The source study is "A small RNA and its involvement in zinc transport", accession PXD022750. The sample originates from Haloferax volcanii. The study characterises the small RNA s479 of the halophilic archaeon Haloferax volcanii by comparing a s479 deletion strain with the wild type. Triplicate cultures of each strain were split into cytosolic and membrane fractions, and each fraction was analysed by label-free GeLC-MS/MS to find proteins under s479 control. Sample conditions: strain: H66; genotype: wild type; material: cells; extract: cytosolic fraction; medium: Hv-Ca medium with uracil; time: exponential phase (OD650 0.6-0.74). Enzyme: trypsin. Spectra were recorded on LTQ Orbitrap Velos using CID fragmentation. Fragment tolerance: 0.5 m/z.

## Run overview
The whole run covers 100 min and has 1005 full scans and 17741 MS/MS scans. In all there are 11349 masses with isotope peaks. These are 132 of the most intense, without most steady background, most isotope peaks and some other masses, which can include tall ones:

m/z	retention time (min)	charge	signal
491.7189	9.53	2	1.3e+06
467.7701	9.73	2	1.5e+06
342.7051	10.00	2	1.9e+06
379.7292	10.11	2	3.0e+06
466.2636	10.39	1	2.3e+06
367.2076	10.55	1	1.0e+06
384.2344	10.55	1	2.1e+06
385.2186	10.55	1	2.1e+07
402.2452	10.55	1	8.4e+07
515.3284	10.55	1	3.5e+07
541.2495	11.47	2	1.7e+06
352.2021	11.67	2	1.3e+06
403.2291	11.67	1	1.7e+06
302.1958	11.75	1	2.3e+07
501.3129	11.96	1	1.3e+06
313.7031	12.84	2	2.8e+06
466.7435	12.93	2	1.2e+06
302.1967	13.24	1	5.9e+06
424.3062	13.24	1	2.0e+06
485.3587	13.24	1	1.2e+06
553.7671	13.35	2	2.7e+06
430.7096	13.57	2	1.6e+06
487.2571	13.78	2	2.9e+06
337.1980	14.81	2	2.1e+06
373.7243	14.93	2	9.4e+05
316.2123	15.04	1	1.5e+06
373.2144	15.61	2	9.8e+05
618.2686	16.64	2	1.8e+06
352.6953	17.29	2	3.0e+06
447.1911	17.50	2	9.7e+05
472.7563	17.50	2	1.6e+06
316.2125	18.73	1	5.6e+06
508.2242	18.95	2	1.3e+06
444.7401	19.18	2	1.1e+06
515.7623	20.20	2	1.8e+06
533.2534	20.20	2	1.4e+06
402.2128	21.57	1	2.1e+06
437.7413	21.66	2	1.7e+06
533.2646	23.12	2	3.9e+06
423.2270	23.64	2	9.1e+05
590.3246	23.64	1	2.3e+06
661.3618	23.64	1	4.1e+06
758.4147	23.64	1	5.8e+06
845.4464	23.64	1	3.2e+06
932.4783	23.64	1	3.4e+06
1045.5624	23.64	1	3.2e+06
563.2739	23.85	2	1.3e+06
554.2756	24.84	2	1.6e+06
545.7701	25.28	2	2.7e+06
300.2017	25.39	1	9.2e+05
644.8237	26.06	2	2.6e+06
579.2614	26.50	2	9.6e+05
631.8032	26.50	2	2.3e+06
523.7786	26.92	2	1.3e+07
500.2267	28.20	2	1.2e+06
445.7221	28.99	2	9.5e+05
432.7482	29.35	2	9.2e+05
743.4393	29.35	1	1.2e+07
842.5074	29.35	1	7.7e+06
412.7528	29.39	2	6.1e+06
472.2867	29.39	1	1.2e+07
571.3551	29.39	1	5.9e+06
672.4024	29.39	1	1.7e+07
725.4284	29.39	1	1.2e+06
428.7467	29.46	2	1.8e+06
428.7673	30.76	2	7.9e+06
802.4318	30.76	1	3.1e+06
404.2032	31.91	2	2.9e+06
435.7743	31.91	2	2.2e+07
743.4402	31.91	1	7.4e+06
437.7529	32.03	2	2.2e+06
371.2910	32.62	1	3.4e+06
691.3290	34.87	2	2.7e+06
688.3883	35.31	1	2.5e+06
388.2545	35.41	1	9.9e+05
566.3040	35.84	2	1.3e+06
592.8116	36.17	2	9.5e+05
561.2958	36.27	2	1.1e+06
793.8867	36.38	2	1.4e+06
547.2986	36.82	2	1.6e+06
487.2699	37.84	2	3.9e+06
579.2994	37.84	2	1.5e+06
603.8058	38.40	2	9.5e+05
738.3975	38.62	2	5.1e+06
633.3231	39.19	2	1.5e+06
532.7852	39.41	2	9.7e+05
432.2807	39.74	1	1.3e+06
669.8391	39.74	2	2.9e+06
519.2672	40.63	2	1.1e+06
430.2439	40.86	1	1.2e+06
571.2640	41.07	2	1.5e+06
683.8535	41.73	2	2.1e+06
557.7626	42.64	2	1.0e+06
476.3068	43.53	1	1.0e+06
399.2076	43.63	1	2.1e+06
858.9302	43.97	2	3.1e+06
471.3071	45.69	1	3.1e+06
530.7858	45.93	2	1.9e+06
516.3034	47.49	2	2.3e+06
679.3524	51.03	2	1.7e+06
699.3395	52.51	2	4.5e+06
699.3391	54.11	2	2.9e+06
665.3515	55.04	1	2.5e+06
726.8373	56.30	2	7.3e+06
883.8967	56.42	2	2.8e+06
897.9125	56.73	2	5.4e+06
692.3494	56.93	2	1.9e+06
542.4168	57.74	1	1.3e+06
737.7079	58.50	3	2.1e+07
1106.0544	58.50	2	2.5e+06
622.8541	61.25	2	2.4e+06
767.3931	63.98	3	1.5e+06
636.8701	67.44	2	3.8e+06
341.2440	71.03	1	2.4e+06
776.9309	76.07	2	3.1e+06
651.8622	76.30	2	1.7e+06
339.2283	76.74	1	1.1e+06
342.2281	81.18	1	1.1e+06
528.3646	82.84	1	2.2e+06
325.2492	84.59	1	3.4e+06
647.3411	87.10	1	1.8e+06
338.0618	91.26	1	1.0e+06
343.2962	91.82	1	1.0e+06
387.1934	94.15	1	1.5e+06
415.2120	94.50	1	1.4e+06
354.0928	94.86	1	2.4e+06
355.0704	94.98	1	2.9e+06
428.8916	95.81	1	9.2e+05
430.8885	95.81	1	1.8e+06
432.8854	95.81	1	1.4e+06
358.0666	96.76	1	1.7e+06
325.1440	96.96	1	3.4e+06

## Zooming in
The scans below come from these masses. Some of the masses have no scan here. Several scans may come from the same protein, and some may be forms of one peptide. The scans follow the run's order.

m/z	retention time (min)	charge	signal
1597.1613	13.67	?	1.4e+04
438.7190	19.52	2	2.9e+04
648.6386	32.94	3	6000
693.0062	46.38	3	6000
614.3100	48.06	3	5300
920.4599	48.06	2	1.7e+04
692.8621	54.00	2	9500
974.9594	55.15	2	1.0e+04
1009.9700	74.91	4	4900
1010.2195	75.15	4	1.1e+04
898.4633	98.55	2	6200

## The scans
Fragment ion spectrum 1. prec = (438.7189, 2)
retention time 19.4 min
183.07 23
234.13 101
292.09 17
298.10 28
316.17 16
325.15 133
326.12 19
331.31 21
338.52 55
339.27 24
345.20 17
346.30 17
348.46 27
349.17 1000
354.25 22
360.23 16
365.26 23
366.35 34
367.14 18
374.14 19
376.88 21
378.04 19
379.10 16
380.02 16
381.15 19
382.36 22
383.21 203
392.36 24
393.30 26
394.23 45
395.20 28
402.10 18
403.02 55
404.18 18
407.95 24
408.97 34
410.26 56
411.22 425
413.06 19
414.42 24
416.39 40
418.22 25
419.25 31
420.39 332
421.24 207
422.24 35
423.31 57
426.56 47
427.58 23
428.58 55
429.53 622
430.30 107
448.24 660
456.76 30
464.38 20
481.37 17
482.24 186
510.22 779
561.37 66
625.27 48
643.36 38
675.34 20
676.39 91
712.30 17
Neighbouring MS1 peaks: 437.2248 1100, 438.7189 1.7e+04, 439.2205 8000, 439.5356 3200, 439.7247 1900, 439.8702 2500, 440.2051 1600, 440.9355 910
Ions assigned: {"y_2 +SK": 234.13, "y_3 +D": 349.17, "y_4 +V": 448.24, "y_5 +L": 561.37, "y_6 +D": 676.39, "b_6": 643.36, "b_2-H2O": 183.07, "b_3-H2O": 298.10, "b_4-H2O": 411.22, "b_5-H2O": 510.22, "b_6-H2O": 625.27, "precursor-H2O++": 429.53}
Likeliest peptide: EADLVDSK, probability 0.99
Protein: Rrf2 family transcriptional regulator (FQA18_00045, A0A558GFP6)

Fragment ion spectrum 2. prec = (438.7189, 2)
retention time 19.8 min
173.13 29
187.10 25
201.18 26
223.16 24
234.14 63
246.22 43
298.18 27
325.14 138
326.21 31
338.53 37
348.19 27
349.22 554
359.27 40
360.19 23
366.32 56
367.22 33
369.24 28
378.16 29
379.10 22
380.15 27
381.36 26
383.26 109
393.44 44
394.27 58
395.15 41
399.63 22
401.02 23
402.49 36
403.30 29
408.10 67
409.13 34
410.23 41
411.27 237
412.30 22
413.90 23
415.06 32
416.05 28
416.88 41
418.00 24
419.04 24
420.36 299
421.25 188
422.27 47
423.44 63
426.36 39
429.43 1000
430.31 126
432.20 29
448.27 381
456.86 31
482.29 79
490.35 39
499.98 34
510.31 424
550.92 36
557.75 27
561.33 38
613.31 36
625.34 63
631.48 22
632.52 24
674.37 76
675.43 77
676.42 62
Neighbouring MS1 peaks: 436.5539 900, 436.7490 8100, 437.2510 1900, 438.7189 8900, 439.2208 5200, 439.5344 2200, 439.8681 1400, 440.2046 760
The same precursor as scan 1 and at about the same time. Recurring here: scan 1's y_2, y_3, y_4 and y_5.
Ions assigned: {"y_2 +SK": 234.14, "y_3 +D": 349.22, "y_4 +V": 448.27, "y_5 +L": 561.33, "b_2 +EA": 201.18, "b_3-H2O": 298.18, "b_4-H2O": 411.27, "b_5-H2O": 510.31, "b_6-H2O": 625.34, "a_2": 173.13, "b_4-H2O M+1": 412.30}
Likeliest peptide: EADLVDSK, probability 0.99
Protein: Rrf2 family transcriptional regulator (FQA18_00045, A0A558GFP6)

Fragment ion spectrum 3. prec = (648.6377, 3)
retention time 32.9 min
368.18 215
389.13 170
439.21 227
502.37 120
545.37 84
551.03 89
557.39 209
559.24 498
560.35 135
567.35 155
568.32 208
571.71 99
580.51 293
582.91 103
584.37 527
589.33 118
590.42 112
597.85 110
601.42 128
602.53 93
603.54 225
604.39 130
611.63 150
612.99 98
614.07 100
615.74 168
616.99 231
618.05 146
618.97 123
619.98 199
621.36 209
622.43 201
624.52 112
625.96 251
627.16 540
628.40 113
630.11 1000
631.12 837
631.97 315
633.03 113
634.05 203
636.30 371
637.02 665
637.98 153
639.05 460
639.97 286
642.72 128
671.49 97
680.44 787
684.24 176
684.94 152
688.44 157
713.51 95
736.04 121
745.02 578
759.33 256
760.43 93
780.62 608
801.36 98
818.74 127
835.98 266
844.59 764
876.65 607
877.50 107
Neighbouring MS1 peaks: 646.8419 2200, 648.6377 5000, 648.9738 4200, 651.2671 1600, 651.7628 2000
Ions assigned: {"y_3 +VDR": 389.13, "y_5 +GL": 559.24, "y_6 +E": 688.44, "y_7 +A": 759.33, "y_10++ +RED": 580.51, "y_12++ +AE": 680.44, "y_13++ +E": 745.02, "y_14++ +A": 780.62, "y_15++ +Q": 844.59, "y_4 or y_9++": 502.37, "y_5 M+1": 560.35, "y_7 M+1": 760.43}
Likeliest peptide: QQQAEAEREDAEGLVDR, probability 0.99
Protein: Permease (FQA18_15865, A0A558G7H1)

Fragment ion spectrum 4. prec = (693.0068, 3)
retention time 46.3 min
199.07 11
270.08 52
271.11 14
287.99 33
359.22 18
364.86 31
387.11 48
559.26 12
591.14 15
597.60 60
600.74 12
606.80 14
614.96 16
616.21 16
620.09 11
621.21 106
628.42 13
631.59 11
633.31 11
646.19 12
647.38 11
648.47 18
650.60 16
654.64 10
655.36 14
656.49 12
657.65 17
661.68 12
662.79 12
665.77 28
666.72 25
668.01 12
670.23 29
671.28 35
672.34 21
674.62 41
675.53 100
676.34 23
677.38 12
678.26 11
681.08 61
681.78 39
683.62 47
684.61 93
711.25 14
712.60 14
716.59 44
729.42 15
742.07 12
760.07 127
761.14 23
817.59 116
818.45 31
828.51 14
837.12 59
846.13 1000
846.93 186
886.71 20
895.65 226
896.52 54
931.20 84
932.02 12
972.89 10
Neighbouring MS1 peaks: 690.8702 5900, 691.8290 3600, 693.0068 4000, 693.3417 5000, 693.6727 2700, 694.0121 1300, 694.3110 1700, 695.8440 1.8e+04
Ions assigned: {"y_13++": 716.59, "y_14++ +S": 760.07, "y_15++ +D": 817.59, "y_16++ +G": 846.13, "y_17++ +V": 895.65, "y_17+++": 597.60, "y_18++ +A": 931.20, "y_18+++": 621.21, "b_3 +DTA": 287.99, "b_4 +V": 387.11, "b_3-H2O": 270.08}
Likeliest peptide: DTAVGDSTDDQTAALAELRK, probability 0.99
Protein: Permease (FQA18_15865, A0A558G7H1)

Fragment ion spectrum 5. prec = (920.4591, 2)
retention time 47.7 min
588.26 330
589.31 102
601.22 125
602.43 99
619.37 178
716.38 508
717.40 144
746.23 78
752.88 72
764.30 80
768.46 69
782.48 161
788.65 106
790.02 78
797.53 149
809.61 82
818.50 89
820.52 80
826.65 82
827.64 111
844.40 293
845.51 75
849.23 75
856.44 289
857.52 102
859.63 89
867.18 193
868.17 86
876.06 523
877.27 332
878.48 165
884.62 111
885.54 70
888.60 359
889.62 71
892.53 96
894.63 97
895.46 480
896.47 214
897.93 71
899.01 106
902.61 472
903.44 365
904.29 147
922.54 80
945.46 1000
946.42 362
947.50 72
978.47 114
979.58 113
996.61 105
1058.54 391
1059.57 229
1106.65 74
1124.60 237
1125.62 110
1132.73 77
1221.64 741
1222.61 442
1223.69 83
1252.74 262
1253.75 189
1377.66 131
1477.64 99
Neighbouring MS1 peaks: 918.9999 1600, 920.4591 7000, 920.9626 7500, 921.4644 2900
Ions assigned: {"y_6": 588.26, "y_7 +K": 716.38, "y_8 +Q": 844.40, "y_9 +T": 945.46, "y_10 +I": 1058.54, "y_11 +Y": 1221.64, "y_13 +GV": 1377.66, "y_15++ +TD": 797.53, "b_6": 619.37, "b_7 +Y": 782.48, "b_8 +I": 895.46, "b_9 +T": 996.61, "b_10 +Q": 1124.60, "b_11 +K": 1252.74, "b_14++ +PQT": 790.02, "b_15++ +G": 818.50, "b_16++ +D": 876.06, "b_6-H2O": 601.22, "b_7-H2O": 764.30, "b_9-H2O": 978.47, "b_10-H2O": 1106.65, "y_6 M+1": 589.31, "y_7 M+1": 717.40, "y_8 M+1": 845.51, "b_8 M+1": 896.47, "y_9 M+1": 946.42, "y_10 M+1": 1059.57, "b_10 M+1": 1125.62, "y_11 M+1": 1222.61, "b_11 M+1": 1253.75}
Likeliest peptide: VFTDGVYITQKPQTGDA, probability 0.99
Protein: Large ribosomal subunit protein uL6 (rpl6, A0A558FWF0)

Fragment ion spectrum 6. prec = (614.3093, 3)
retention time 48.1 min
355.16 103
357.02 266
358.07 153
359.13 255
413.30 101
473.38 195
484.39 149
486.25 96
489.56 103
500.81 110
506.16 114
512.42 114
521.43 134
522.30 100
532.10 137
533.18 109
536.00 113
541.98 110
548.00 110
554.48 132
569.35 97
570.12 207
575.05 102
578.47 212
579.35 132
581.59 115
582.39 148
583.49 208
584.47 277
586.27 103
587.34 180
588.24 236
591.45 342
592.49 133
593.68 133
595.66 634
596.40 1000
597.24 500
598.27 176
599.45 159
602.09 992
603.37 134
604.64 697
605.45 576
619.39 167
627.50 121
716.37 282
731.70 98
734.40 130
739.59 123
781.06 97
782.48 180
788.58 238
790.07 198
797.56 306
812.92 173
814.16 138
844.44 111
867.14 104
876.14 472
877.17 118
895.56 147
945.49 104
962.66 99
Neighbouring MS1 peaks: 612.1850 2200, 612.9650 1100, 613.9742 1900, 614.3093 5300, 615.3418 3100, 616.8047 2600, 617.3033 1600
Ions assigned: {"y_6": 588.24, "y_7 +K": 716.37, "y_8 +Q": 844.44, "y_9 +T": 945.49, "y_15++": 797.56, "b_6": 619.39, "b_7 +Y": 782.48, "b_8 +I": 895.56, "b_13++": 739.59, "b_14++ +T": 790.07, "b_16++ +GD": 876.14}
Likeliest peptide: VFTDGVYITQKPQTGDA selected as M+1, probability 0.99
Protein: Large ribosomal subunit protein uL6 (rpl6, A0A558FWF0)

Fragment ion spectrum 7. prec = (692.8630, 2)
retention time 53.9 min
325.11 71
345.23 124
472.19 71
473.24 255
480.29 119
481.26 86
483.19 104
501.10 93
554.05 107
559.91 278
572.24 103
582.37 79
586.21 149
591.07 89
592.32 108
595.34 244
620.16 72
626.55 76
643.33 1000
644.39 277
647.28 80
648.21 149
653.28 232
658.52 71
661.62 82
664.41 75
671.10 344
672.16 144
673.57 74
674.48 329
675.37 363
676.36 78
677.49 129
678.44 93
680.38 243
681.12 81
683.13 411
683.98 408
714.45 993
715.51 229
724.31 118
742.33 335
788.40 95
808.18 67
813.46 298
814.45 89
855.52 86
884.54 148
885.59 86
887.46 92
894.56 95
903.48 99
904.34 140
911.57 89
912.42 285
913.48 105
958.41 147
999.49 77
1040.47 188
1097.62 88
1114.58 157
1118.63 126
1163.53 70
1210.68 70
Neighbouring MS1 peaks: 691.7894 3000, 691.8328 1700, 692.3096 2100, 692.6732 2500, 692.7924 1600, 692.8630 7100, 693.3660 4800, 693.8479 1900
Ions assigned: {"y_3 +GLR": 345.23, "y_4 +Q": 473.24, "y_5 +L": 586.21, "y_6 +G": 643.33, "y_7 +A": 714.45, "y_8 +V": 813.46, "y_9 +A": 884.54, "y_10 +D": 999.49, "y_11 +D": 1114.58, "y_14++ +GGV": 664.41, "b_6": 501.10, "b_7 +A": 572.24, "b_9 +VA": 742.33, "b_11 +GL": 912.42, "b_12 +Q": 1040.47, "b_14 +GL": 1210.68, "b_6-H2O": 483.19, "b_8-H2O": 653.28, "b_9-H2O": 724.31, "b_13 or y_11-NH3": 1097.62, "y_6 M+1": 644.39, "y_7 M+1": 715.51, "y_8 M+1": 814.45, "y_9 M+1": 885.59, "b_11 M+1": 913.48}
Likeliest peptide: GGGVDDAVAGLQGLR, probability 0.99
Protein: Permease (FQA18_15865, A0A558G7H1)

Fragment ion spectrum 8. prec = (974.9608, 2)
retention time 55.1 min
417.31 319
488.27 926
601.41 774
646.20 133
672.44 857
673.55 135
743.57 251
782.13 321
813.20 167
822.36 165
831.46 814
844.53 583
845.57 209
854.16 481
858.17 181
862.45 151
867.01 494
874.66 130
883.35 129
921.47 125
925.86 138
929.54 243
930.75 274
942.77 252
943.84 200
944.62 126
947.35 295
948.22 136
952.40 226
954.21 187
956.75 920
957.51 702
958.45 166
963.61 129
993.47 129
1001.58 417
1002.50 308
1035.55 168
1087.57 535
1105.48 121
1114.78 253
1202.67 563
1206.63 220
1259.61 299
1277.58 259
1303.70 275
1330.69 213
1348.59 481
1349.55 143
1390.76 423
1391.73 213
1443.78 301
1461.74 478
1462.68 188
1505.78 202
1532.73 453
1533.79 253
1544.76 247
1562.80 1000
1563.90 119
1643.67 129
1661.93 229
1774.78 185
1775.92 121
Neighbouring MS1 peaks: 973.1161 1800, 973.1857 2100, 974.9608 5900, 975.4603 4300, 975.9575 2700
Against scan 4, this peptide measures about 128.09 Da lighter. Shifted by that mass, divided by the ion's charge: scan 4's y_16++ to 782.13 (y_15++ here), y_17++ to 831.46 (y_16++ here), y_18++ to 867.01 (y_17++ here).
Ions assigned: {"y_3 +ELR": 417.31, "y_4 +A": 488.27, "y_5 +L": 601.41, "y_6 +A": 672.44, "y_7 +A": 743.57, "y_8 +T": 844.53, "y_10 +DQ": 1087.57, "y_11 +D": 1202.67, "y_12 +T": 1303.70, "y_13 +S": 1390.76, "y_14 +D": 1505.78, "y_15 +G": 1562.80, "y_15++": 782.13, "y_16 +V": 1661.93, "y_16++": 831.46, "y_17++ +A": 867.01, "b_7": 646.20, "b_9 +TD": 862.45, "b_11 +DQ": 1105.48, "b_12 +T": 1206.63, "b_13 +A": 1277.58, "b_14 +A": 1348.59, "b_15 +L": 1461.74, "b_16 +A": 1532.73, "b_18 +EL": 1774.78, "y_15-H2O": 1544.76, "b_13-H2O": 1259.61, "b_17-H2O": 1643.67, "y_6 M+1": 673.55, "y_8 M+1": 845.57, "b_14 M+1": 1349.55, "y_13 M+1": 1391.73, "b_15 M+1": 1462.68, "b_16 M+1": 1533.79, "y_15 M+1": 1563.90, "b_18 M+1": 1775.92}
Likeliest peptide: DTAVGDSTDDQTAALAELR, probability 0.99
Protein: Permease (FQA18_15865, A0A558G7H1)

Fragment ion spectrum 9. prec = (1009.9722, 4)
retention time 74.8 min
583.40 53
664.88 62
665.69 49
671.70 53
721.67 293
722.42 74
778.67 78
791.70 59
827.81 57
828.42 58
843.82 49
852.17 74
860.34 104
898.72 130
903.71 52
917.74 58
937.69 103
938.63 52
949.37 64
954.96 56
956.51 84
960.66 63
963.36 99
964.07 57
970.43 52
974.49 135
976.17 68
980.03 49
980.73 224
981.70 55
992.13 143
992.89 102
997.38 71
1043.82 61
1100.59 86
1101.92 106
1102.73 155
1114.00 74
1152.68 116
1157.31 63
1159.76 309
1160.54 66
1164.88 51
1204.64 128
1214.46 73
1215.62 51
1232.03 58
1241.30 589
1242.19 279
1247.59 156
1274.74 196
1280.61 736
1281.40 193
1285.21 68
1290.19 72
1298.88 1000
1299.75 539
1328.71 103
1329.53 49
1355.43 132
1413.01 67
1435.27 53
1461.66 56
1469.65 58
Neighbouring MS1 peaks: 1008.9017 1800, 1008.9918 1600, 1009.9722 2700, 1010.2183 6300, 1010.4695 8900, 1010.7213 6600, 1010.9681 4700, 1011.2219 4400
Ions assigned: {"y_17++": 898.72, "y_18++ +E": 963.36, "y_20++ +DY": 1101.92, "y_21++ +D": 1159.76, "y_22++ +Y": 1241.30, "y_23++ +D": 1298.88, "y_24++ +L": 1355.43, "y_32+++": 1204.64, "y_33+++ +E": 1247.59, "y_34+++ +V": 1280.61, "b_5": 583.40, "b_9": 1100.59, "b_13++": 721.67, "y_23-H2O+++ or b_15++": 860.34, "b_8 or y_9": 937.69, "b_12 or b_23++": 1328.71}
Likeliest peptide: VVVERPEQYGGNLDYDDYETLEADLESGELHPADAK, probability 0.90
Protein: Tyrosine--tRNA ligase (tyrS, A0A558G8F8)

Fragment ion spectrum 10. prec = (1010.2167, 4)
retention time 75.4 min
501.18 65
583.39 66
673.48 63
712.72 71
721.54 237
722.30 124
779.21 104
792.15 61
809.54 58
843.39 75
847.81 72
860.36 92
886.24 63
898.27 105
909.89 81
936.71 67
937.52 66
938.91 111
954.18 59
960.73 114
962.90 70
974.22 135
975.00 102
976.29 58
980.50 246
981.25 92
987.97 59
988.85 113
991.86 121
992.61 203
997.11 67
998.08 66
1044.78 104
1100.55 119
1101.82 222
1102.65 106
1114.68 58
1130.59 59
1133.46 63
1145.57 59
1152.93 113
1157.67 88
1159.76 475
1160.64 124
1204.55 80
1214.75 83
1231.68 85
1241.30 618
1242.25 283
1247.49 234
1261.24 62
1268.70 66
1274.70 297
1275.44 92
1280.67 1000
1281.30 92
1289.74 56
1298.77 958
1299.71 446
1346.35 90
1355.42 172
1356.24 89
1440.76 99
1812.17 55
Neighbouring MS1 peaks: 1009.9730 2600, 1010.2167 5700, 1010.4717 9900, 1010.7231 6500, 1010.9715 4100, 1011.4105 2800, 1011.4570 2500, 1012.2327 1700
Ions assigned: {"y_5": 501.18, "y_18++": 962.90, "y_19++ +Y": 1044.78, "y_20++ +D": 1101.82, "y_21++ +D": 1159.76, "y_22++ +Y": 1241.30, "y_23++ +D": 1298.77, "y_24++ +L": 1355.42, "y_26++ +GN": 1440.76, "y_32+++": 1204.55, "y_33+++ +E": 1247.49, "y_34+++ +V": 1280.67, "b_5": 583.39, "b_7 +PE": 809.54, "b_9 +QY": 1100.55, "b_10 +G": 1157.67, "b_11 +G": 1214.75, "b_13++ +NL": 721.54, "b_14++ +D": 779.21, "y_18-H2O++": 954.18, "y_23-H2O++": 1289.74, "b_15++ or y_23-H2O+++": 860.36}
Likeliest peptide: VVVERPEQYGGNLDYDDYETLEADLESGELHPADAK selected as M+1, probability 0.60; or VVVERPEQYGGN(+0.98)LDYDDYETLEADLESGELHPADAK, probability 0.20
Protein: Tyrosine--tRNA ligase (tyrS, A0A558G8F8), if the peptide is right

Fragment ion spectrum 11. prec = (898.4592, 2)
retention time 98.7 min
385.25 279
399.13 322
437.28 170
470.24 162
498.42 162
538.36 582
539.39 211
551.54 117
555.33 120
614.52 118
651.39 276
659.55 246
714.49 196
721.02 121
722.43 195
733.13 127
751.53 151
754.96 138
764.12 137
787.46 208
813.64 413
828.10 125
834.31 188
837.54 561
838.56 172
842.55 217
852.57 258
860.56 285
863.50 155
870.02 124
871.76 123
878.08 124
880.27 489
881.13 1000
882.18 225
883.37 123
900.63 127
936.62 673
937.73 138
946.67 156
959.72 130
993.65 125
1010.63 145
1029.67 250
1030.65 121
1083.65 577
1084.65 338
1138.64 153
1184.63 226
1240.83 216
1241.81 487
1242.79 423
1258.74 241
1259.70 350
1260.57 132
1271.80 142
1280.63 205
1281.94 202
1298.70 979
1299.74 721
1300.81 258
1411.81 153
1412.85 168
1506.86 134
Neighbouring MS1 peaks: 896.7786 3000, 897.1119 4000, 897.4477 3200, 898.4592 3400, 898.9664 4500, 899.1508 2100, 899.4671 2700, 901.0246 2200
Ions assigned: {"y_3 +FDR": 437.28, "y_4 +T": 538.36, "y_5 +I": 651.39, "y_6 +A": 722.43, "y_7 +D": 837.54, "y_8 +V": 936.62, "y_9 +F": 1083.65, "y_10 +T": 1184.63, "y_11 +G": 1241.81, "y_12 +G": 1298.70, "y_13 +I": 1411.81, "y_14++ +D": 764.12, "y_15++ +V": 813.64, "b_4": 385.25, "b_5 +I": 498.42, "b_6 +G": 555.33, "b_9 +GTF": 860.56, "b_10 +V": 959.72, "b_13 +DAI": 1258.74, "b_15 +TF": 1506.86, "b_9-H2O": 842.55, "b_13-H2O": 1240.83, "y_4 M+1": 539.39, "y_7 M+1": 838.56, "y_8 M+1": 937.73, "y_9 M+1": 1084.65, "y_11 M+1": 1242.79, "y_12 M+1": 1299.74, "y_13 M+1": 1412.85}
Likeliest peptide: VAVDIGGTFVDAITFDR, probability 0.90
Protein: Hydantoinase/oxoprolinase family protein (JK351_17785, A0A8T5D6F5)

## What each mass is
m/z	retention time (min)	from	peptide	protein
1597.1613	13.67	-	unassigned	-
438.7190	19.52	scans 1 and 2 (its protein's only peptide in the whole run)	EADLVDSK	Rrf2 family transcriptional regulator (A0A558GFP6) (rests on one peptide)
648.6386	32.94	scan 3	QQQAEAEREDAEGLVDR	Permease (A0A558G7H1)
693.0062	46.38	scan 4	DTAVGDSTDDQTAALAELRK	Permease (A0A558G7H1)
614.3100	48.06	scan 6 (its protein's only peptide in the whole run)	VFTDGVYITQKPQTGDA selected as M+1	rpl6 (rests on one peptide)
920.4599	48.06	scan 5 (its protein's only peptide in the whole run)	VFTDGVYITQKPQTGDA	rpl6 (rests on one peptide)
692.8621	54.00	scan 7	GGGVDDAVAGLQGLR	Permease (A0A558G7H1)
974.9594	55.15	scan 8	DTAVGDSTDDQTAALAELR	Permease (A0A558G7H1)
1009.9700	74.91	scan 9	VVVERPEQYGGNLDYDDYETLEADLESGELHPADAK	tyrS
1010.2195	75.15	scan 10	VVVERPEQYGGNLDYDDYETLEADLESGELHPADAK selected as M+1 (uncertain)	tyrS, if the peptide is right
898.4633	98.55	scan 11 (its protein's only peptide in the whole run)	VAVDIGGTFVDAITFDR	Hydantoinase/oxoprolinase family protein (A0A8T5D6F5) (rests on one peptide)

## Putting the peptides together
- Scans 3, 4, 7 and 8: 4 peptides of Permease (FQA18_15865, A0A558G7H1). These scans cover residues 238-252 and 257-293 of its 299 residues.